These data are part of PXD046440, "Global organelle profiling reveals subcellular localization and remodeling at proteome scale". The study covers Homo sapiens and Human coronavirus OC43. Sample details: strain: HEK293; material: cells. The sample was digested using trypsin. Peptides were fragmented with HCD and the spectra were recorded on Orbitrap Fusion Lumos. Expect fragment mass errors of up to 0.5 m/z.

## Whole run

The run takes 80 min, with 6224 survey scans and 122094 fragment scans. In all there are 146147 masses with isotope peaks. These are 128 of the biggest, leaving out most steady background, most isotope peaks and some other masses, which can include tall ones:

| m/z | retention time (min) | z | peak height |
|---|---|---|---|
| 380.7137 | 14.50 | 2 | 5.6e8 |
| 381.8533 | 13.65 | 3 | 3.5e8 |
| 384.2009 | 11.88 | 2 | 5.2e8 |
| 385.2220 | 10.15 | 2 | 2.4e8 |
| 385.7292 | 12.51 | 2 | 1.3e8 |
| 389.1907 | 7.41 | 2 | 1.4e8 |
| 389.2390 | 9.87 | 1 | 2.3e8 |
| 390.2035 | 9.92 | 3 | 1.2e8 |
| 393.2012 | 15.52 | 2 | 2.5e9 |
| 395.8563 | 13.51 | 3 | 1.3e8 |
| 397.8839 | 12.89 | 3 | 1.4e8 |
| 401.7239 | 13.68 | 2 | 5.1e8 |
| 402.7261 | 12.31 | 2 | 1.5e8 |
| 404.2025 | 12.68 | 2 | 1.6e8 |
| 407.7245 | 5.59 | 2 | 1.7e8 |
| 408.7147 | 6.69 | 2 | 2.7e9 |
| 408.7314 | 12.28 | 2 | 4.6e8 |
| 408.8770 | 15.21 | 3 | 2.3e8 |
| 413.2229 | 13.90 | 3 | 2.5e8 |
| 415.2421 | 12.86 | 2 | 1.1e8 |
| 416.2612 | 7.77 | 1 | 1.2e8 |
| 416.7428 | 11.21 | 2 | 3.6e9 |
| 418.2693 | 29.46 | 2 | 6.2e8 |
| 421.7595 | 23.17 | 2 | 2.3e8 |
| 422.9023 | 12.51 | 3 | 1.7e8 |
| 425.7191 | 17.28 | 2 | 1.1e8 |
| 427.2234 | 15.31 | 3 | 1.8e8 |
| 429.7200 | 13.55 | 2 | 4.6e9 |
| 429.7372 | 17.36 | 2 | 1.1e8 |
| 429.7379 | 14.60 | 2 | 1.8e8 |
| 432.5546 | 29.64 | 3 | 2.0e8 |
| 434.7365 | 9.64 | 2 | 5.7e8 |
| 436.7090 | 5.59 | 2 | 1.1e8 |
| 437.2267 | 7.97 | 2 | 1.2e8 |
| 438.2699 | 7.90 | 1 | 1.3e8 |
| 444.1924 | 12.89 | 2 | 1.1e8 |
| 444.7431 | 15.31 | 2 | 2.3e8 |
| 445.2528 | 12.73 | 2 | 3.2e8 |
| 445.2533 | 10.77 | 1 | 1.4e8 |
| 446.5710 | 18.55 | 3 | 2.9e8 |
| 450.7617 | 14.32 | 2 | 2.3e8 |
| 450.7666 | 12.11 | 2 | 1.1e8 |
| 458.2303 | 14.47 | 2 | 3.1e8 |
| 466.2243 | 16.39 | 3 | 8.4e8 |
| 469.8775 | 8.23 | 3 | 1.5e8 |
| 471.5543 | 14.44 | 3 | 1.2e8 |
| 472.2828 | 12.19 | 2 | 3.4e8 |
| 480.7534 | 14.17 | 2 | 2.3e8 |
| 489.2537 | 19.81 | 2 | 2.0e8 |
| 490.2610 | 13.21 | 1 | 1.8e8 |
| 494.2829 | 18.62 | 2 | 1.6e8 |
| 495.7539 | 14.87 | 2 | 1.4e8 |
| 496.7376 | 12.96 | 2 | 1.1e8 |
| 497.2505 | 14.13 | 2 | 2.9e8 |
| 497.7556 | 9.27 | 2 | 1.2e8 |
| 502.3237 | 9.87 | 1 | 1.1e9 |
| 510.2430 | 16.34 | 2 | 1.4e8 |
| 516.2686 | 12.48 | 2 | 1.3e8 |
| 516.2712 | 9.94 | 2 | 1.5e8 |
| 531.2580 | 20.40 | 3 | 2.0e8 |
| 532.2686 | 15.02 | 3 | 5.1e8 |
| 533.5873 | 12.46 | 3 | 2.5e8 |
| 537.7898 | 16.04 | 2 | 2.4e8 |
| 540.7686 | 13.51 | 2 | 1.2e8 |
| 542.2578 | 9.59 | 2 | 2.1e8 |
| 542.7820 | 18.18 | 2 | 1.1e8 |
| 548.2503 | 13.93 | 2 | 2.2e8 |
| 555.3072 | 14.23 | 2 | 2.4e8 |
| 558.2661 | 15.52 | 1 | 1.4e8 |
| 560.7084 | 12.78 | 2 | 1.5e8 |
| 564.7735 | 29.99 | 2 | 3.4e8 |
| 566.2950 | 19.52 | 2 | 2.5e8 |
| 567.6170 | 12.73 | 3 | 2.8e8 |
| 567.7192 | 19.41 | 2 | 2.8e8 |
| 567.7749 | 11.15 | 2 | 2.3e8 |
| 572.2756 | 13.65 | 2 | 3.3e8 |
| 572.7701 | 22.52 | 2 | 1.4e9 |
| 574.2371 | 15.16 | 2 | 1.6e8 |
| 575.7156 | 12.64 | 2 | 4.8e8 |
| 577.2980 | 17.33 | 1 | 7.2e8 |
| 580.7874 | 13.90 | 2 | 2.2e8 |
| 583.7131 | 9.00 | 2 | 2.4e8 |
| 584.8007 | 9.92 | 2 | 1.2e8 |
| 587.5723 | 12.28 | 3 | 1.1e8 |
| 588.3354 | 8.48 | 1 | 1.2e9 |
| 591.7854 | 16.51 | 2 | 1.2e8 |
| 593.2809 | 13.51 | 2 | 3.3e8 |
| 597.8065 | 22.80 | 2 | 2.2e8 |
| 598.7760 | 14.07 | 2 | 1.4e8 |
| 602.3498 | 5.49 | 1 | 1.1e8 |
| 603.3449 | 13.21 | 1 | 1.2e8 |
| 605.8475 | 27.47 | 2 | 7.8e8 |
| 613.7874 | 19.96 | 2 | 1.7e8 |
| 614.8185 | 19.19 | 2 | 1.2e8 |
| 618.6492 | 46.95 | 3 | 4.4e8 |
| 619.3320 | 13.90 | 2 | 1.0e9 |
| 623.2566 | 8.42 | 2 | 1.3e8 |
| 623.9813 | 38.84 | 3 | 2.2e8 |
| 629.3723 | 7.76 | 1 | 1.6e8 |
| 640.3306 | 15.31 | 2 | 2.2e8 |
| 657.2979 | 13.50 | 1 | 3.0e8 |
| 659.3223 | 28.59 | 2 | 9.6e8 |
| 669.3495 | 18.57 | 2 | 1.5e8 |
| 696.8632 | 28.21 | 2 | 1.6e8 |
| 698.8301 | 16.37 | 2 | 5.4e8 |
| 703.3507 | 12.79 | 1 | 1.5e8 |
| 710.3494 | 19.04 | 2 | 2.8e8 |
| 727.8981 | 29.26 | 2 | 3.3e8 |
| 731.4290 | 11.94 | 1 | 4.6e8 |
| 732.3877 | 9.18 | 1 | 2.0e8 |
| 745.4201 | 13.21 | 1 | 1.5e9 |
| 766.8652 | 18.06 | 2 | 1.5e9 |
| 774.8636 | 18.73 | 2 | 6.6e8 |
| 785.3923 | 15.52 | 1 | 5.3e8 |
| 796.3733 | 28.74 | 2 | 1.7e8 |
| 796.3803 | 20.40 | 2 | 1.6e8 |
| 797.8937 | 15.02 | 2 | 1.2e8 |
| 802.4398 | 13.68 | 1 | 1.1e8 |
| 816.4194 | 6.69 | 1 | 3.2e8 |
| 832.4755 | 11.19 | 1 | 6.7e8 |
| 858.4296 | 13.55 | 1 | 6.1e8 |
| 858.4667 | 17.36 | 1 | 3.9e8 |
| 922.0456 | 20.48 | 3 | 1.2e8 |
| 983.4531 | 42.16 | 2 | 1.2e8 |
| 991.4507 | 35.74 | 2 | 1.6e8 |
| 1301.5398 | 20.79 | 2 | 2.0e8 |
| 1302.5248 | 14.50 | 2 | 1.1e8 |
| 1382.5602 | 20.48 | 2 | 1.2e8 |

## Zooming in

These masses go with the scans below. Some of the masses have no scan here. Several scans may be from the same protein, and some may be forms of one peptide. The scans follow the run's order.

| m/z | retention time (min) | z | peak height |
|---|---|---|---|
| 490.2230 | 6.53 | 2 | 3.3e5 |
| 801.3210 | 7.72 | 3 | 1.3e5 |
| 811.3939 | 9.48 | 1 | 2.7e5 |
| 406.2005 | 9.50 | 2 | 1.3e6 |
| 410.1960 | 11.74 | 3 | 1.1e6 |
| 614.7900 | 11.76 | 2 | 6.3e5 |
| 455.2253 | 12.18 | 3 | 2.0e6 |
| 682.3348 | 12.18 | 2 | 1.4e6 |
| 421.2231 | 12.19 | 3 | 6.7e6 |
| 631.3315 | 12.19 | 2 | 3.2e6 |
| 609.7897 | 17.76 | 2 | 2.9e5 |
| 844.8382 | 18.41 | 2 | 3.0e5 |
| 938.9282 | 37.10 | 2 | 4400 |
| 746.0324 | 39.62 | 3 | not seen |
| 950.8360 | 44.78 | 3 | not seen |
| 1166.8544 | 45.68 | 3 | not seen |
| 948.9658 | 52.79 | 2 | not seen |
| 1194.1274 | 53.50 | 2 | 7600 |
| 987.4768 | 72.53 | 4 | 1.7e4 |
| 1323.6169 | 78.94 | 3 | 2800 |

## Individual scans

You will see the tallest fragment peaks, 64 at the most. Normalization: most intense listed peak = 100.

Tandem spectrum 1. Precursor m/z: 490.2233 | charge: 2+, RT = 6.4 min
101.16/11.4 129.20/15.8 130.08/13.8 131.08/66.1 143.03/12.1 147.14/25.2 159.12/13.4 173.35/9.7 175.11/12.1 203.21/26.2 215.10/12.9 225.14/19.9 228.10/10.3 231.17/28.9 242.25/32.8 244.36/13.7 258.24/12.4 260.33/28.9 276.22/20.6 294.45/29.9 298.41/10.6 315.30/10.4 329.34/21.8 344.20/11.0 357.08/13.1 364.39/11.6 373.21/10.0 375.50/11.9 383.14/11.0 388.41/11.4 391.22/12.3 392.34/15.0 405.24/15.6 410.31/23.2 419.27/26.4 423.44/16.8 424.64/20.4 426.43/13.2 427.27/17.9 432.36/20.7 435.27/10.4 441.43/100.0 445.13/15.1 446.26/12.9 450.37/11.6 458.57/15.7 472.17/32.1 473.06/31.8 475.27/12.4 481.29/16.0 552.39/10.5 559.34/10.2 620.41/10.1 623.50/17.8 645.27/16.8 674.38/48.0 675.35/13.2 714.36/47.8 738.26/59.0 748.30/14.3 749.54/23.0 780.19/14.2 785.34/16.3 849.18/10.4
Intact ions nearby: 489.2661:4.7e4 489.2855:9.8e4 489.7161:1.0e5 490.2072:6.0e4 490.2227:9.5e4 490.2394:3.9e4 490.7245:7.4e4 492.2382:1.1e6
Peak labels: 147.14 [y(1)], 294.45 [y(2)], 423.44 [y(3)], 552.39 [y(4)], 623.50 [y(5)], 738.26 [y(6)], 242.25 [b(2)], 129.20 [y(1)-H2O], 276.22 [y(2)-H2O], 225.14 [b(2)-NH3], 410.31 [b(4)-H2O], 329.34 [a(3)], 481.29 [precursor-H2O++]
Best hit: LQDAEEM(ox)K
Posterior probability: 99%
Not ruled out: none

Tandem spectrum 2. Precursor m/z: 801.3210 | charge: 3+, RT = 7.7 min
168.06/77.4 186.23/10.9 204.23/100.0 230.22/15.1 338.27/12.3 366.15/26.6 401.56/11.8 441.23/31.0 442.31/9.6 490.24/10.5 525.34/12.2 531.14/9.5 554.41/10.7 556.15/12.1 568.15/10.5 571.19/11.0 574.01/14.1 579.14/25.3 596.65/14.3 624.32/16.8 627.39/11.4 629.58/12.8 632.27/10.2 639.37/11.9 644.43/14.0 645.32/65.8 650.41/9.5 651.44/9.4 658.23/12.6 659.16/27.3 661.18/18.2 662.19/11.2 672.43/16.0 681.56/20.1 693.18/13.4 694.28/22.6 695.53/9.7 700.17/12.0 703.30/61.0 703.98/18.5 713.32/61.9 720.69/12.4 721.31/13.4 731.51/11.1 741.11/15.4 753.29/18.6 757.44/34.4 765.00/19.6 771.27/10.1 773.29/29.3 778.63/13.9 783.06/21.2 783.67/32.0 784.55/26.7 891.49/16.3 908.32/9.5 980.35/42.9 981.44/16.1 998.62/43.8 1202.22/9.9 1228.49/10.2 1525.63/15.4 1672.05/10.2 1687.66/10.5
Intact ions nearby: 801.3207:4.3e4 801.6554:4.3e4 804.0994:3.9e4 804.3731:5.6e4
Peak labels: none
Best hit: unassigned

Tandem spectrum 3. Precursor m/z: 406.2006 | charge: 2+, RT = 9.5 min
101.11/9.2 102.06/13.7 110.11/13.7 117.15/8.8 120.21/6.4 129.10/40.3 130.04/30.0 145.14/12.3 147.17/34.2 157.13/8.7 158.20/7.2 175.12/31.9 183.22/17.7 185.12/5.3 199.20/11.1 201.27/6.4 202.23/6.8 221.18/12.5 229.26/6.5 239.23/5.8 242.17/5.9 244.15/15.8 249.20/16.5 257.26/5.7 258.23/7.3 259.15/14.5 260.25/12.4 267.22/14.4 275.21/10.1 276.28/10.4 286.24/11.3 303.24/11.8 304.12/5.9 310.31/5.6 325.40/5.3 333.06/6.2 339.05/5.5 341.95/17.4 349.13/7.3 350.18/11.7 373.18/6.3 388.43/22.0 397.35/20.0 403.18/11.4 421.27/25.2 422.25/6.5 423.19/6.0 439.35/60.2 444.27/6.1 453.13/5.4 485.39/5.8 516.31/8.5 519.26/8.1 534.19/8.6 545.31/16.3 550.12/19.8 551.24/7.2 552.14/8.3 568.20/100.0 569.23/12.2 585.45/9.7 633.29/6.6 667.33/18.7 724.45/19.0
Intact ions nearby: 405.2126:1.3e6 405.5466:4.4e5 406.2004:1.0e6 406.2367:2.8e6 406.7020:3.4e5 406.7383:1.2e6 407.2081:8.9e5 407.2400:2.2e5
Peak labels: 175.12 [y(1)], 276.28 [y(2)], 439.35 [y(3)], 568.20 [y(4)], 667.33 [y(5)], 724.45 [y(6)], 145.14 [b(2)], 244.15 [b(3)], 373.18 [b(4)], 157.13 [y(1)-H2O], 258.23 [y(2)-H2O], 259.15 [y(2)-NH3], 421.27 [y(3)-H2O], 117.15 [a(2)], 397.35 [precursor-H2O++], 569.23 [y(4) iso1]
Best hit: SGVEYTR
Posterior probability: 99%
Not ruled out: none

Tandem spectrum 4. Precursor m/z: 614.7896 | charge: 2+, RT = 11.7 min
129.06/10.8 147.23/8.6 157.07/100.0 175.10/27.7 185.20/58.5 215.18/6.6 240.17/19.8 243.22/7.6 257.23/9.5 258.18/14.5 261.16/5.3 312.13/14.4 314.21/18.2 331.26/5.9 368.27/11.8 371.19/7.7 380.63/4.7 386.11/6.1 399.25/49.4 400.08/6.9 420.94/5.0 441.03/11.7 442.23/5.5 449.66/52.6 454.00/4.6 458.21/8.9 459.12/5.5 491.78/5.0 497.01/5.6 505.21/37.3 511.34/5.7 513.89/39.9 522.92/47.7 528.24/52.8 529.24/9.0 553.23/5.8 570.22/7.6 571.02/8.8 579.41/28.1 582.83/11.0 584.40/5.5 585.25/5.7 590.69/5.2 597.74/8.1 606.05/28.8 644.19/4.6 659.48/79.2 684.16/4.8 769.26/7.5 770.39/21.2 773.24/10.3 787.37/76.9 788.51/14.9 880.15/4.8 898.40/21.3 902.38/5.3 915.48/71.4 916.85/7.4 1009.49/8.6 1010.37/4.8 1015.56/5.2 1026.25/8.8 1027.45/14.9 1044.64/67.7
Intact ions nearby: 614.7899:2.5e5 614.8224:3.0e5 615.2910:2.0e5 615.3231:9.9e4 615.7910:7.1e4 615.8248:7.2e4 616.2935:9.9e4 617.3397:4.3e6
Peak labels: 175.10 [y(1)], 312.13 [y(2)], 399.25 [y(3)], 528.24 [y(4)], 659.48 [y(5)], 787.37 [y(6)], 915.48 [y(7)], 458.21 [y(7)++], 1044.64 [y(8)], 522.92 [y(8)++], 579.41 [y(9)++], 185.20 [b(2)], 314.21 [b(3)], 442.23 [b(4)], 511.34 [y(4)-NH3], 770.39 [y(6)-NH3], 898.40 [y(7)-NH3], 1027.45 [y(8)-NH3], 553.23 [b(5)-NH3], 157.07 [a(2)], 606.05 [precursor-H2O++], 400.08 [y(3) iso1], 529.24 [y(4) iso1], 788.51 [y(6) iso1]
Best hit: ALEQQMESHR
Posterior probability: 99%
Not ruled out: none

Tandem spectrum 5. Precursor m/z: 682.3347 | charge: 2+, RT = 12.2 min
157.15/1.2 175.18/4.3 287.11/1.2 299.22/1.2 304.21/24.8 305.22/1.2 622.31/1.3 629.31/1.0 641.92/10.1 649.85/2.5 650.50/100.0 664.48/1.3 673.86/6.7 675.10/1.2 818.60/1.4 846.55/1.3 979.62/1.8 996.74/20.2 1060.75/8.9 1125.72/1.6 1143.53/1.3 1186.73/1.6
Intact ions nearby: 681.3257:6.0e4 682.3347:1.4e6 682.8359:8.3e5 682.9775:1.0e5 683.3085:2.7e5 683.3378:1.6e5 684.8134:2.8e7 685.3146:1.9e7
Peak labels: 175.18 [y(1)], 846.55 [b(7)], 304.21 [b(2) or y(2)], 1060.75 [y(9) or b(9)]
Best hit: RM(ox)IETAQVDER
Posterior probability: 99%
Not ruled out: none

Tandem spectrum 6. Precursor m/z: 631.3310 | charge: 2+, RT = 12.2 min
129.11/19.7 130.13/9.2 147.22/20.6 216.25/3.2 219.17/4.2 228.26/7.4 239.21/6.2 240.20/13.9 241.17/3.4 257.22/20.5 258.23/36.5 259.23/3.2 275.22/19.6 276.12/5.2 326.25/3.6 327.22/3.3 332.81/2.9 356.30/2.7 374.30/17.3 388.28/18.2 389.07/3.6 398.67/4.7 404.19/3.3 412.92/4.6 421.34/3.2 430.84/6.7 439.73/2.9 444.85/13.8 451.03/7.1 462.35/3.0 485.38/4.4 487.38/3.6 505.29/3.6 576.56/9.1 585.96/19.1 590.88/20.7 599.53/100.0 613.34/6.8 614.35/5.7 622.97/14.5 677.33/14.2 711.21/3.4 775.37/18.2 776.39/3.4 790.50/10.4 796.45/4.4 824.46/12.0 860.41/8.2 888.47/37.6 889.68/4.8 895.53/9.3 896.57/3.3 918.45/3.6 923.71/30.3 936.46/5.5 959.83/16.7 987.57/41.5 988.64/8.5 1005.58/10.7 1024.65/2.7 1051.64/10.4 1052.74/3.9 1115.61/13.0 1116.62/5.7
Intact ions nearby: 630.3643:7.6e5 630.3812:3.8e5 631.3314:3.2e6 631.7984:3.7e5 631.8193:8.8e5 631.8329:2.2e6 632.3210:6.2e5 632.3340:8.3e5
Peak labels: 147.22 [y(1)], 275.22 [y(2)], 374.30 [y(3)], 487.38 [y(4)], 451.03 [y(7)++], 775.37 [b(6)], 388.28 [b(6)++], 888.47 [b(7)], 444.85 [b(7)++], 987.57 [b(8)], 1115.61 [b(9)], 129.11 [y(1)-H2O], 257.22 [y(2)-H2O], 258.23 [y(2)-NH3], 356.30 [y(3)-H2O], 219.17 [a(2)], 776.39 [b(6) iso1], 988.64 [b(8) iso1], 1116.62 [b(9) iso1]
Best hit: M(ox)VDREQLVQK
Posterior probability: 99%
Not ruled out: none

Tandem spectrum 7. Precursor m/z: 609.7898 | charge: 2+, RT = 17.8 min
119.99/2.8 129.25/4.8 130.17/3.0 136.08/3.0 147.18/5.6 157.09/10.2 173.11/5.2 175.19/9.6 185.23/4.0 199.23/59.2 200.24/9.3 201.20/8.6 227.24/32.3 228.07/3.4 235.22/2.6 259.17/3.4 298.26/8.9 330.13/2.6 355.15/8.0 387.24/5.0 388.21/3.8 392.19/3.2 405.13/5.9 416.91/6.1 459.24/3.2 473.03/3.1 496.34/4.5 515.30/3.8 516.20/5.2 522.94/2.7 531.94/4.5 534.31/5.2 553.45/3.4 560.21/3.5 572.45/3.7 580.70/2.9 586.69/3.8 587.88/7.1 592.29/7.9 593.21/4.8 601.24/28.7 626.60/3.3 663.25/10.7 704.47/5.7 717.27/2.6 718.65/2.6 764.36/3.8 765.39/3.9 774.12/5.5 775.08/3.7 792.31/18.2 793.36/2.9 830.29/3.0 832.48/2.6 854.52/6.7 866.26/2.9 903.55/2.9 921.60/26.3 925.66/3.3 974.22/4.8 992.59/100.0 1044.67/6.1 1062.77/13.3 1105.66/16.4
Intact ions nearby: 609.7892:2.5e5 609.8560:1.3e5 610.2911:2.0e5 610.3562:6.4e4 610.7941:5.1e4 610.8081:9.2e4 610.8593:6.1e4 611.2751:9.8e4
Peak labels: 147.18 [y(1)], 405.13 [y(3)], 534.31 [y(4)], 663.25 [y(5)], 792.31 [y(6)], 921.60 [y(7)], 992.59 [y(8)], 1105.66 [y(9)], 227.24 [b(2)], 298.26 [b(3)], 129.25 [y(1)-H2O], 259.17 [y(2)-NH3], 387.24 [y(3)-H2O], 516.20 [y(4)-H2O], 903.55 [y(7)-H2O], 199.23 [a(2)], 793.36 [y(6) iso1]
Best hit: LLAEEEEEEK
Posterior probability: 99%
Not ruled out: none

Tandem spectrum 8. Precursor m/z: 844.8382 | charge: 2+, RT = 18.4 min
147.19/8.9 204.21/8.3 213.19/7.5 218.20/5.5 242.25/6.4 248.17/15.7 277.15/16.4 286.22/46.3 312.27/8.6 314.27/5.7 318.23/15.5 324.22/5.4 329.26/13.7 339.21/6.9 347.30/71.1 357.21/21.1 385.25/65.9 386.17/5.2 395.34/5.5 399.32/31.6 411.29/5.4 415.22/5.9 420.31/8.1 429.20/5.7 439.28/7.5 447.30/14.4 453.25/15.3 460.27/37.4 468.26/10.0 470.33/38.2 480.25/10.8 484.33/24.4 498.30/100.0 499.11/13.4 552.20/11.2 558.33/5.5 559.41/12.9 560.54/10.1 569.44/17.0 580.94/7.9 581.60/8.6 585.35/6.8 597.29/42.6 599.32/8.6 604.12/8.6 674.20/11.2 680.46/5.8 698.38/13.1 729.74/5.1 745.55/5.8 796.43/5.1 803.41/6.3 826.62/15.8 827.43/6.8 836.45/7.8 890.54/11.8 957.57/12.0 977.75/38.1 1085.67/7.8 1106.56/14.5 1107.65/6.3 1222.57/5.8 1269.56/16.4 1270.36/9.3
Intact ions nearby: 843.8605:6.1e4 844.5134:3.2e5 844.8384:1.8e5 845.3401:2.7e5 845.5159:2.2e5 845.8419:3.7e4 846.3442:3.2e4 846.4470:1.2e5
Peak labels: 147.19 [y(1)], 204.21 [y(2)], 318.23 [y(3)], 447.30 [y(4)], 803.41 [y(7)], 890.54 [y(8)], 977.75 [y(9)], 1106.56 [y(10)], 1269.56 [y(11)], 420.31 [b(4)], 429.20 [y(4)-H2O], 480.25 [y(9)-H2O++], 242.25 [b(3)-H2O], 1107.65 [y(10) iso1]
Best hit: DSGC(cam)YESSENLENGK
Posterior probability: 90%
Not ruled out: none

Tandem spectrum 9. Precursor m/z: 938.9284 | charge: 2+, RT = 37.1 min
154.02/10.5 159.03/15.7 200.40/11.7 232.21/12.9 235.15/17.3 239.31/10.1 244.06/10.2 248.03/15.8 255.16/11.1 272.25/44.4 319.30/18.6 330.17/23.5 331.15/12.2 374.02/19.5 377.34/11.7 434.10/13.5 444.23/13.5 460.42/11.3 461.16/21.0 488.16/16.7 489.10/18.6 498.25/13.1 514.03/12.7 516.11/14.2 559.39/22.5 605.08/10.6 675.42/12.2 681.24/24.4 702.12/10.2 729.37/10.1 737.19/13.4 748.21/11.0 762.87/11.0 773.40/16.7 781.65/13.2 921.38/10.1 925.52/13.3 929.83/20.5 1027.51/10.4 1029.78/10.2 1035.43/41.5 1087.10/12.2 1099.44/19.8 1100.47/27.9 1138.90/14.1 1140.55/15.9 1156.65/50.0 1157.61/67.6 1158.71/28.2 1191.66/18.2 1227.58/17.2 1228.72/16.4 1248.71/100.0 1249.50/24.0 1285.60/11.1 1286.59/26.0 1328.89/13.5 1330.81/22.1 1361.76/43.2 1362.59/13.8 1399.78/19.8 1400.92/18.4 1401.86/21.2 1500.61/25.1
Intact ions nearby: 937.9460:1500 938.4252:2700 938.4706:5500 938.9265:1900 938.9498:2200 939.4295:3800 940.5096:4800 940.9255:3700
Peak labels: 272.25 [y(2)], 559.39 [y(4)], 773.40 [y(6)], 1100.47 [y(9)], 1157.61 [y(10)], 1286.59 [y(11)], 1399.78 [y(12)], 248.03 [b(2)], 255.16 [y(2)-NH3], 1140.55 [y(10)-NH3], 929.83 [precursor-H2O++], 159.03 [imm W], 1158.71 [y(10) iso1], 1400.92 [y(12) iso1]
Best hit: SC(cam)ETLEGPQ(deam)TVDTWPR
Posterior probability: 65%
Not ruled out: SC(cam)ETLEGPQTVDTWPR selected as M+1, 30%
A deamidated peptide is hard to tell from a heavier isotope of the unmodified one.

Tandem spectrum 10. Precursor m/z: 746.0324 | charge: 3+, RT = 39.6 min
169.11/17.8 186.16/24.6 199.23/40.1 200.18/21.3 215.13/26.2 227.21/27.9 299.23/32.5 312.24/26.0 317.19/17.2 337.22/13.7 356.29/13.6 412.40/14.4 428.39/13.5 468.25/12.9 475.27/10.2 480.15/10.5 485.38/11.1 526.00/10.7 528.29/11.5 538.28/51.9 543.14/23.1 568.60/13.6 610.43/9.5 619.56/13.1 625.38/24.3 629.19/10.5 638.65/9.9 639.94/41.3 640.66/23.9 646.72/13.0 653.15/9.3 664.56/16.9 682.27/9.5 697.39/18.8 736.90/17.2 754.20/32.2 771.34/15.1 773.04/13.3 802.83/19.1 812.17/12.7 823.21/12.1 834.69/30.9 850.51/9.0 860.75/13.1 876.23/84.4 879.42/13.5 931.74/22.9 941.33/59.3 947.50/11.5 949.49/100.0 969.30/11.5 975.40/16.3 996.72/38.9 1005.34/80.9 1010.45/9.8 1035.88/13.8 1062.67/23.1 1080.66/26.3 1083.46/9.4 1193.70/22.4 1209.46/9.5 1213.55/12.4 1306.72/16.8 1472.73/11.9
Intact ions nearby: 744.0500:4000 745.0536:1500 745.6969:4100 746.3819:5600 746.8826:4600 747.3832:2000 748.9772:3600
Peak labels: 312.24 [y(2)], 538.28 [y(4)], 653.15 [y(5)], 639.94 [y(10)++], 697.39 [y(11)++], 754.20 [y(12)++], 876.23 [y(14)++], 1005.34 [y(16)++], 227.21 [b(2)], 356.29 [b(3)], 485.38 [b(4)], 199.23 [a(2)]
Best hit: LLEEEDLDELNIRDPEHR selected as M+1
Posterior probability: 30%
Not ruled out: LLEEEDLDELN(deam)IRDPEHR, 15%; something unlisted, 55%
A deamidated peptide is hard to tell from a heavier isotope of the unmodified one.

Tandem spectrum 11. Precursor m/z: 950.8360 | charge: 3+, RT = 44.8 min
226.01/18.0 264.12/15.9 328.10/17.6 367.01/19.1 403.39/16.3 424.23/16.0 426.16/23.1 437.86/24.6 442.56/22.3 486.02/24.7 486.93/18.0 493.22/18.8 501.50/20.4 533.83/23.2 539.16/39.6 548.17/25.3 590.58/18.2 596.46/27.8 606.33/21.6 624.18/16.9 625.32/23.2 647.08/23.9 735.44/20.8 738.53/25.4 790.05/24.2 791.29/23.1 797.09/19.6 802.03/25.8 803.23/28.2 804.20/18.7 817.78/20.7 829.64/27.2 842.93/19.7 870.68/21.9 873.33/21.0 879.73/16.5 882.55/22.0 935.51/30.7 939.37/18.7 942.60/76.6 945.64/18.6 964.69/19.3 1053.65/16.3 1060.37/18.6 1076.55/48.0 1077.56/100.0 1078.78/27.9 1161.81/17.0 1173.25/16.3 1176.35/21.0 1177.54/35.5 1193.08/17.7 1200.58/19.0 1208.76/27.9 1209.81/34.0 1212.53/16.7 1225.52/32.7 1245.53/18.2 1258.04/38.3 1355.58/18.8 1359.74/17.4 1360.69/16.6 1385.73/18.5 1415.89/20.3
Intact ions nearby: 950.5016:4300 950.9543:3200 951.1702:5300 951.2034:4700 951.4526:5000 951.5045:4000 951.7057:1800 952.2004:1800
Peak labels: 426.16 [y(4)], 625.32 [y(6)], 738.53 [y(7)], 1076.55 [y(11)], 539.16 [y(11)++], 1177.54 [y(12)], 493.22 [b(4)], 606.33 [b(5)], 935.51 [b(10)], 964.69 [b(21)++], 1212.53 [b(26)++], 1359.74 [y(14)-NH3], 1360.69 [y(14)-NH3 iso1]
Best hit: HELLLGAGSGPGAGQQQATPGALLQAGPPR selected as M+1
Posterior probability: 60%
Not ruled out: HELLLGAGSGPGAGQQQ(deam)ATPGALLQAGPPR, 5%; HELLLGAGSGPGAGQQ(deam)QATPGALLQAGPPR, 5%; HELLLGAGSGPGAGQ(deam)QQATPGALLQAGPPR, 5%; something unlisted, 25%

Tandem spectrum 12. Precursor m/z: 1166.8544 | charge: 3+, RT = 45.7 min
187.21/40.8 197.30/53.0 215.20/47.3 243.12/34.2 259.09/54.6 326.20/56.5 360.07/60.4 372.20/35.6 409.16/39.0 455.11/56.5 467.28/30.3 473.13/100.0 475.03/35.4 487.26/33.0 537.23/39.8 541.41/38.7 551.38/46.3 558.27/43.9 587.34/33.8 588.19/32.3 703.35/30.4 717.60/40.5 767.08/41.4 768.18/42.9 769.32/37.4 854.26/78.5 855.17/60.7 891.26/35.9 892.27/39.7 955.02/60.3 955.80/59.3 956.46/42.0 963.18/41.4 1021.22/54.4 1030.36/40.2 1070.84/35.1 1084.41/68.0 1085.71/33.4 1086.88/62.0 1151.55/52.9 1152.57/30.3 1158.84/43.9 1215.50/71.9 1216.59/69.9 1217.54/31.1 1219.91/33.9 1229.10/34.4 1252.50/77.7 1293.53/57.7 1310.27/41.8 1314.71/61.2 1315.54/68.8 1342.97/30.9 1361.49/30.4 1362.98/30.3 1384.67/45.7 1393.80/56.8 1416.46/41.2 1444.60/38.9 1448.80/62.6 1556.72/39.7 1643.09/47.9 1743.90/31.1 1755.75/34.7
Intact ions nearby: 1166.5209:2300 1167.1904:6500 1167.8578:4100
Peak labels: 551.38 [y(4)], 854.26 [y(7)], 1084.41 [y(9)], 1215.50 [y(10)], 1314.71 [y(11)], 1556.72 [y(13)], 215.20 [b(2)], 473.13 [b(4)], 1743.90 [b(15)], 187.21 [a(2)]
Best hit: LTEELQTVENGYHDNPTLEVMETSSEM(ox)QEK selected as M+1
Posterior probability: 35%
Not ruled out: LTEELQTVENGYHDNPTLEVMETSSEM(ox)Q(deam)EK, 20%; LTEELQTVEN(deam)GYHDNPTLEVMETSSEM(ox)QEK, 10%; something unlisted, 35%

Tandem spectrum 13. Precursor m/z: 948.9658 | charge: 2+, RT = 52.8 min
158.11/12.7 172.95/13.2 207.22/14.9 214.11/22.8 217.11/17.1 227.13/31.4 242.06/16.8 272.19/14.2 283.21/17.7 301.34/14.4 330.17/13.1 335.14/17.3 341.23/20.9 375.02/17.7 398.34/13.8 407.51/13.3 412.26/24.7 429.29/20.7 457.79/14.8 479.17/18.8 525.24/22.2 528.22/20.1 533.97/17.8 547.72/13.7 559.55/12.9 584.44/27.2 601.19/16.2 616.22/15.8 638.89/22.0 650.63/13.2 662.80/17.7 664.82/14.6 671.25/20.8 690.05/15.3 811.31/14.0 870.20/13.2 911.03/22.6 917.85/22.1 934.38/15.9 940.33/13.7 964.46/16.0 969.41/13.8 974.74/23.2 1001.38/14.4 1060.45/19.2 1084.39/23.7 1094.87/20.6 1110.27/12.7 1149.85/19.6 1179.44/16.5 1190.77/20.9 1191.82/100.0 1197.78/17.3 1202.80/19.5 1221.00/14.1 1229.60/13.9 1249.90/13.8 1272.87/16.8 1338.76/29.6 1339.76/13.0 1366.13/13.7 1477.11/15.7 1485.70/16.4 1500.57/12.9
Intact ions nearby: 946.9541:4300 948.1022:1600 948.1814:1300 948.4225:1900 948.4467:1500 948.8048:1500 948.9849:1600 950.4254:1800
Peak labels: 964.46 [y(8)], 1190.77 [y(10)], 227.13 [b(2)], 341.23 [b(3)], 412.26 [b(4)], 559.55 [b(5)], 158.11 [y(1)-NH3]
Best hit: IINAFFPEGEDQVNFR selected as M+1
Posterior probability: 20%
Not ruled out: IINAFFPEGEDQ(deam)VNFR, 15%; IINAFFPEGEDQVN(deam)FR, 5%; something unlisted, 60%

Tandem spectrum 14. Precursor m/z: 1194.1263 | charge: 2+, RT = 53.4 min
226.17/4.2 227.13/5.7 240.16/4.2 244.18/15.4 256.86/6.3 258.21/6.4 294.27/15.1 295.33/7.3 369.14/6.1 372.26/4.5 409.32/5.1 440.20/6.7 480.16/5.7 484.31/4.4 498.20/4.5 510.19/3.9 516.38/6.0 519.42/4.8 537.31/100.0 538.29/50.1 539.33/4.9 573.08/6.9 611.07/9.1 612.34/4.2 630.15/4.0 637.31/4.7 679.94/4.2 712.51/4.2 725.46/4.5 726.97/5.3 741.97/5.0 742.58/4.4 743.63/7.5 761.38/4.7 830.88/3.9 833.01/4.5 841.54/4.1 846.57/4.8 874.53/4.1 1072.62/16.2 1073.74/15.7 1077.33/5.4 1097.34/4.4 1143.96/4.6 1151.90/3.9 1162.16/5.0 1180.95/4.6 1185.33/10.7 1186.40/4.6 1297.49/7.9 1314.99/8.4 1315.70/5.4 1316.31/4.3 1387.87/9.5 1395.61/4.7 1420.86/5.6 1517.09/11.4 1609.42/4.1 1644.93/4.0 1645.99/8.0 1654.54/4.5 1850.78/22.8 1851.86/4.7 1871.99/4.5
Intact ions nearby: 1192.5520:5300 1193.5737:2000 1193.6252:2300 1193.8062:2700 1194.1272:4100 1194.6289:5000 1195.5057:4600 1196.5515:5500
Peak labels: 244.18 [y(2)], 440.20 [y(4)], 537.31 [y(5)], 846.57 [y(8)], 1072.62 [y(10)], 1387.87 [y(12)], 1517.09 [y(13)], 1645.99 [y(14)], 1871.99 [y(16)], 258.21 [b(2)], 516.38 [b(4)], 742.58 [b(6)], 1315.70 [b(10)], 1850.78 [b(15)], 226.17 [y(2)-H2O], 227.13 [y(2)-NH3], 519.42 [y(5)-H2O], 240.16 [b(2)-H2O], 369.14 [b(3)-H2O], 498.20 [b(4)-H2O], 611.07 [b(5)-H2O], 612.34 [b(5)-NH3], 725.46 [b(6)-NH3], 1297.49 [b(10)-H2O], 1395.61 [b(11)-NH3], 1185.33 [precursor-H2O++], 1851.86 [b(15) iso1]
Best hit: EKEELIEEWQ(deam)PEPLVPPVPK
Posterior probability: 95%
Not ruled out: none

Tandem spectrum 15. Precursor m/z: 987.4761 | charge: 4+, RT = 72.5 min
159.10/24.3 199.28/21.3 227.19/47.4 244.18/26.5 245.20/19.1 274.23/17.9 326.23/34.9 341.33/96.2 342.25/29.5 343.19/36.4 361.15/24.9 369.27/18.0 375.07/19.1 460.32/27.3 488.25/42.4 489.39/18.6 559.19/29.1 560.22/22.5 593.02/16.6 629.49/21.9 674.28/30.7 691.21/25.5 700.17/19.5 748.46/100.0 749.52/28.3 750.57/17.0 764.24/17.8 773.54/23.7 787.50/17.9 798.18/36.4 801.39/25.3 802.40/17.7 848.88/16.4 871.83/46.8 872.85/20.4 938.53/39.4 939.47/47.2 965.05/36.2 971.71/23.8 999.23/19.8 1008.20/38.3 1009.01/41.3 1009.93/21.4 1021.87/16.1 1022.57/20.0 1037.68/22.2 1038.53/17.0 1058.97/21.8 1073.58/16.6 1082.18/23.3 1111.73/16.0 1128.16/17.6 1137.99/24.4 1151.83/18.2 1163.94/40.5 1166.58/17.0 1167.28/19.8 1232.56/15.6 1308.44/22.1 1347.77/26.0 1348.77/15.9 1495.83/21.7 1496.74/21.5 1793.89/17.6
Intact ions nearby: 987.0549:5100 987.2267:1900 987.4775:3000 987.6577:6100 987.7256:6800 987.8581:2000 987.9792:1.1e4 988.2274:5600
Peak labels: 629.49 [y(5)], 700.17 [y(6)], 801.39 [y(7)], 938.53 [y(8)], 1037.68 [y(9)], 1166.58 [y(10)], 748.46 [y(13)++], 798.18 [y(14)++], 871.83 [y(15)++], 1008.20 [y(17)++], 764.24 [y(19)+++], 1308.44 [y(22)++], 361.15 [b(3)], 460.32 [b(4)], 559.19 [b(5)], 773.54 [b(7)], 343.19 [b(3)-H2O], 1495.83 [y(13) or b(26)-H2O++], 159.10 [imm W], 1038.53 [y(9) iso1]
Best hit: VTC(cam)VVVDISKDDPEVQFSWFVDDVEVHTAQTQPR selected as M+1
Posterior probability: 20%
Not ruled out: VTC(cam)VVVDISKDDPEVQFSWFVDDVEVHTAQ(deam)TQPR, 10%; VTC(cam)VVVDISKDDPEVQFSWFVDDVEVHTAQTQ(deam)PR, 5%; something unlisted, 65%

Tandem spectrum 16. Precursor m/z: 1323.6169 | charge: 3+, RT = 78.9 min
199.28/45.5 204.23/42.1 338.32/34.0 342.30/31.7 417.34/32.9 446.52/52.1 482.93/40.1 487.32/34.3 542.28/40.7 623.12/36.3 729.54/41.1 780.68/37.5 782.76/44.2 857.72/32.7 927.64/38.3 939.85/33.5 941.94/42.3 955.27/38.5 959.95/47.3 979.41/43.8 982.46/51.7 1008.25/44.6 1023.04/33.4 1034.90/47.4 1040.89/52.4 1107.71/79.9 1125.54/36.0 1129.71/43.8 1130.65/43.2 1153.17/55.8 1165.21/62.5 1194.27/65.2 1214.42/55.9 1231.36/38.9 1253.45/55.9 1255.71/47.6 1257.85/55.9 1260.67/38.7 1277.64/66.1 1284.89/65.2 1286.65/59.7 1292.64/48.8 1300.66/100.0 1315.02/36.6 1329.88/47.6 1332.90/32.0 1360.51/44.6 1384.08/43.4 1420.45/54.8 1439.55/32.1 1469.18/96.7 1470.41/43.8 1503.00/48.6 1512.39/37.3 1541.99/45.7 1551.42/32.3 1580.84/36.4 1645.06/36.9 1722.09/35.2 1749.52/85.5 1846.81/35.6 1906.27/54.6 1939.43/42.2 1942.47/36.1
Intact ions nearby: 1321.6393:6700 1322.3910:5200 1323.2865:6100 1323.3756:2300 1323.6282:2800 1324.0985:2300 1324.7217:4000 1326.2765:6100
Peak labels: none
Best hit: no reliable match

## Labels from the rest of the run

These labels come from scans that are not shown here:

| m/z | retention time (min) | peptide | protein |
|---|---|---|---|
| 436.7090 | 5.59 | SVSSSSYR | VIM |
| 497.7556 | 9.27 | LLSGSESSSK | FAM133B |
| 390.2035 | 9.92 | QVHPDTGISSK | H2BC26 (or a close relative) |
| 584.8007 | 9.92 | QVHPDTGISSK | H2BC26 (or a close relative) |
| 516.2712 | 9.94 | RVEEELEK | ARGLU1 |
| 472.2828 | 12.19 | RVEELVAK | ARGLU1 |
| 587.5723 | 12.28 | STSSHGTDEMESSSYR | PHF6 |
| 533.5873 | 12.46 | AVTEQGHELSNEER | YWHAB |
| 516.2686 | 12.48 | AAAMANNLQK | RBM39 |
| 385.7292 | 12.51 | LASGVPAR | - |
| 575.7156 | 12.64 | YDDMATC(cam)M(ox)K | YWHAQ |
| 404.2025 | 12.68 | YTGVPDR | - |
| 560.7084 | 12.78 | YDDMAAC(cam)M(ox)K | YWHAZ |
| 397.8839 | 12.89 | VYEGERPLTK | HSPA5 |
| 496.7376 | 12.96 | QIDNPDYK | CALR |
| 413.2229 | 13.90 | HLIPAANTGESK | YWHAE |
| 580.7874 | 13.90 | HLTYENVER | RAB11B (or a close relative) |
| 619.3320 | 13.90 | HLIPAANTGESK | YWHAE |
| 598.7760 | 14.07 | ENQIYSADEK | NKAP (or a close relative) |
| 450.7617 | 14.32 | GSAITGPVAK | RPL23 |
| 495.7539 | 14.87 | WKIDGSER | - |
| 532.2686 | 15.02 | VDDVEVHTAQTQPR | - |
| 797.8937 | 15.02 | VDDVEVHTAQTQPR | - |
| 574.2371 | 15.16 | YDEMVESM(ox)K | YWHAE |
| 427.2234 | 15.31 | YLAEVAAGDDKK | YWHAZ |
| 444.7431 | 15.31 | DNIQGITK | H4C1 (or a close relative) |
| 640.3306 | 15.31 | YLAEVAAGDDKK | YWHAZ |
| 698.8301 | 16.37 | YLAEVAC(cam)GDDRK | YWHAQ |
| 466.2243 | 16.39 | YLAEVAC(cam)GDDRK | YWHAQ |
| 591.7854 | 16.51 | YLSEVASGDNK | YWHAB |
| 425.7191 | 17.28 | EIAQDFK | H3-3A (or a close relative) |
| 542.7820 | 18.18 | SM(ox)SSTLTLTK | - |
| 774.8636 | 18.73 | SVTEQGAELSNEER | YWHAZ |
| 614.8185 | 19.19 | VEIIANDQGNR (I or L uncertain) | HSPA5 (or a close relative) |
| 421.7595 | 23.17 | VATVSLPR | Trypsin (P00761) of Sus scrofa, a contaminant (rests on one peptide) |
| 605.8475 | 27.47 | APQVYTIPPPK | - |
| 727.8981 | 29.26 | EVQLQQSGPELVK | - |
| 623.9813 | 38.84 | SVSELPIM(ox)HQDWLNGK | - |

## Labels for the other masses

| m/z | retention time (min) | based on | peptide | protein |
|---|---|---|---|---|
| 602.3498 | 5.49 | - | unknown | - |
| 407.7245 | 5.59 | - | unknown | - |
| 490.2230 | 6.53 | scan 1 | LQDAEEM(ox)K | KIF5C |
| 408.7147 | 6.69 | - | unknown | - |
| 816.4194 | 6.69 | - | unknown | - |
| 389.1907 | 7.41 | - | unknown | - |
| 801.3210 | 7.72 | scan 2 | unknown | - |
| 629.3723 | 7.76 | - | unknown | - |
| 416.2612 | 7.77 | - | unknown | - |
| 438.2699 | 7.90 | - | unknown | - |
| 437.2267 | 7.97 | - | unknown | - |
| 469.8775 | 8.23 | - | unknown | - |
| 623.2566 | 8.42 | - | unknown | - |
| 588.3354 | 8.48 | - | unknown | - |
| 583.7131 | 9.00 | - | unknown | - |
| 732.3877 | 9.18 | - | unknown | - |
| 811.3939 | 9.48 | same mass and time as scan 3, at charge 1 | SGVEYTR | SEMA4A |
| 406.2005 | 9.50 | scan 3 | SGVEYTR | SEMA4A |
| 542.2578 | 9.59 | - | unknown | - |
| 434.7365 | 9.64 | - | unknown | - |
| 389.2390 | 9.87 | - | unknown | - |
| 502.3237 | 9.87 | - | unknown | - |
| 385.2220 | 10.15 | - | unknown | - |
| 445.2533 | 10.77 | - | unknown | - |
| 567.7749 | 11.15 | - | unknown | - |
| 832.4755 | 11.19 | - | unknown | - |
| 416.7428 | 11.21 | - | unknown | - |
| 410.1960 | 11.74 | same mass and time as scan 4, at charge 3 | ALEQQMESHR | KIF5C |
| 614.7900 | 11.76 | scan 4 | ALEQQMESHR | KIF5C |
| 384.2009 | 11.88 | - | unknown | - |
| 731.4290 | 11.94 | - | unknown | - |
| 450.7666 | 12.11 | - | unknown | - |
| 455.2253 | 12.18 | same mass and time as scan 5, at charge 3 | RM(ox)IETAQVDER | RAB21 |
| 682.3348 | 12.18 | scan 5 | RM(ox)IETAQVDER | RAB21 |
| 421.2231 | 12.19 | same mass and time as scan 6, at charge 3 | M(ox)VDREQLVQK | YWHAG |
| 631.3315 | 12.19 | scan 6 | M(ox)VDREQLVQK | YWHAG |
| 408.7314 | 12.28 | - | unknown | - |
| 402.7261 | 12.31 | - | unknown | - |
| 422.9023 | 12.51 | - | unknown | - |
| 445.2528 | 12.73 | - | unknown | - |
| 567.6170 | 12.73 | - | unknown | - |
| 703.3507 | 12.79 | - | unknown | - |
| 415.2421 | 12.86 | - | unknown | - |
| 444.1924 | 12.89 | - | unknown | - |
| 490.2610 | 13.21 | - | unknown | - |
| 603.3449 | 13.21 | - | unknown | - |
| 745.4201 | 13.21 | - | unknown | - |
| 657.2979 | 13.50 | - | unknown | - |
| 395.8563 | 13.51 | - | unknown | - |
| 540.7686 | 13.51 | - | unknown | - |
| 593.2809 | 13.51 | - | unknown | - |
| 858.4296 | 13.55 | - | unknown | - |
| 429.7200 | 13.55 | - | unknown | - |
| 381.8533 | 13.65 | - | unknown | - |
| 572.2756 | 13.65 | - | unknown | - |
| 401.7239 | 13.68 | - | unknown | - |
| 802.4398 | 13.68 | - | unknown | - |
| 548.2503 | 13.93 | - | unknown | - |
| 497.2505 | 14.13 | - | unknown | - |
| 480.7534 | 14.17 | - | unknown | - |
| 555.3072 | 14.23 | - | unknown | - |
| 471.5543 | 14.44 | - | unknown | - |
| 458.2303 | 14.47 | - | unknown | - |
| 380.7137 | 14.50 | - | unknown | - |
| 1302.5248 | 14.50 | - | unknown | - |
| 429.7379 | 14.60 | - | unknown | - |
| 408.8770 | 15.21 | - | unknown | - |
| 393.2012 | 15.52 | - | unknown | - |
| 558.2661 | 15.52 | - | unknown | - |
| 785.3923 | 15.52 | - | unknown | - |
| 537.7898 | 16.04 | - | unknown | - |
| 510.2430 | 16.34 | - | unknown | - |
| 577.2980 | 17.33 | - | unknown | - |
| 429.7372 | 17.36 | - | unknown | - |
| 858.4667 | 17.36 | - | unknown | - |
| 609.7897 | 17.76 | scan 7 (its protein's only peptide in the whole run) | LLAEEEEEEK | RNF168 (rests on one peptide) |
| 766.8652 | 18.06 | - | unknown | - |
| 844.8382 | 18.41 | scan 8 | DSGC(cam)YESSENLENGK | SASH1 |
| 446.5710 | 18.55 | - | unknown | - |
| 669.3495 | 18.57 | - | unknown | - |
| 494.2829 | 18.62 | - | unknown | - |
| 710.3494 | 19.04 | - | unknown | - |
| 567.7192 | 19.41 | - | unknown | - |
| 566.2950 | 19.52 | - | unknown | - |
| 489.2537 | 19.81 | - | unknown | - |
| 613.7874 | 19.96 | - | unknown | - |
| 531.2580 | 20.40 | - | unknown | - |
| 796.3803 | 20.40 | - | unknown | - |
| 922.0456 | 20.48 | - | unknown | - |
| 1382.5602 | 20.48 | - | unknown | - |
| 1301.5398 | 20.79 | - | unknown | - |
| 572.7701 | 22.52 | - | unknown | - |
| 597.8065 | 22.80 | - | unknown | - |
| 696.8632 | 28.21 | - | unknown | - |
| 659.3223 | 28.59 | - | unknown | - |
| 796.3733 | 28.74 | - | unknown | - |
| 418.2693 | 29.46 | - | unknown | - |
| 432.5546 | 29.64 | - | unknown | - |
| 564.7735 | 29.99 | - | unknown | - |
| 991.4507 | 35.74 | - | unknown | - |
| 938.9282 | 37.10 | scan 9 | SC(cam)ETLEGPQ(deam)TVDTWPR (uncertain) | SASH1 |
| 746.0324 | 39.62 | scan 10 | LLEEEDLDELNIRDPEHR selected as M+1 (only a guess) | SASH1, if the peptide is right |
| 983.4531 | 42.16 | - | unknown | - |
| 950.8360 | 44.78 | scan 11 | HELLLGAGSGPGAGQQQATPGALLQAGPPR selected as M+1 (uncertain) | SNRNP40, if the peptide is right |
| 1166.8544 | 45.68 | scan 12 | LTEELQTVENGYHDNPTLEVMETSSEM(ox)QEK selected as M+1 (only a guess) | PODXL, if the peptide is right |
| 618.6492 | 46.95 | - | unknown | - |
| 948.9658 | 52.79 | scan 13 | IINAFFPEGEDQVNFR selected as M+1 (only a guess) | CHP1, if the peptide is right |
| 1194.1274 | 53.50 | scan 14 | EKEELIEEWQ(deam)PEPLVPPVPK | SPTLC1 |
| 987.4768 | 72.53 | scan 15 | VTC(cam)VVVDISKDDPEVQFSWFVDDVEVHTAQTQPR selected as M+1 (only a guess) | - |
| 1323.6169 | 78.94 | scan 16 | unknown | - |

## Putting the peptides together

- Scans 1 and 4: 2 peptides of Kinesin heavy chain isoform 5C (KIF5C, O60282). These scans cover residues 693-700 and 702-711 of its 957 residues.
- Scans 8 and 9: 2 peptides of SAM and SH3 domain-containing protein 1 (SASH1, O94885). These scans cover residues 724-738 and 821-836 of its 1247 residues. Scan 10 may belong here too.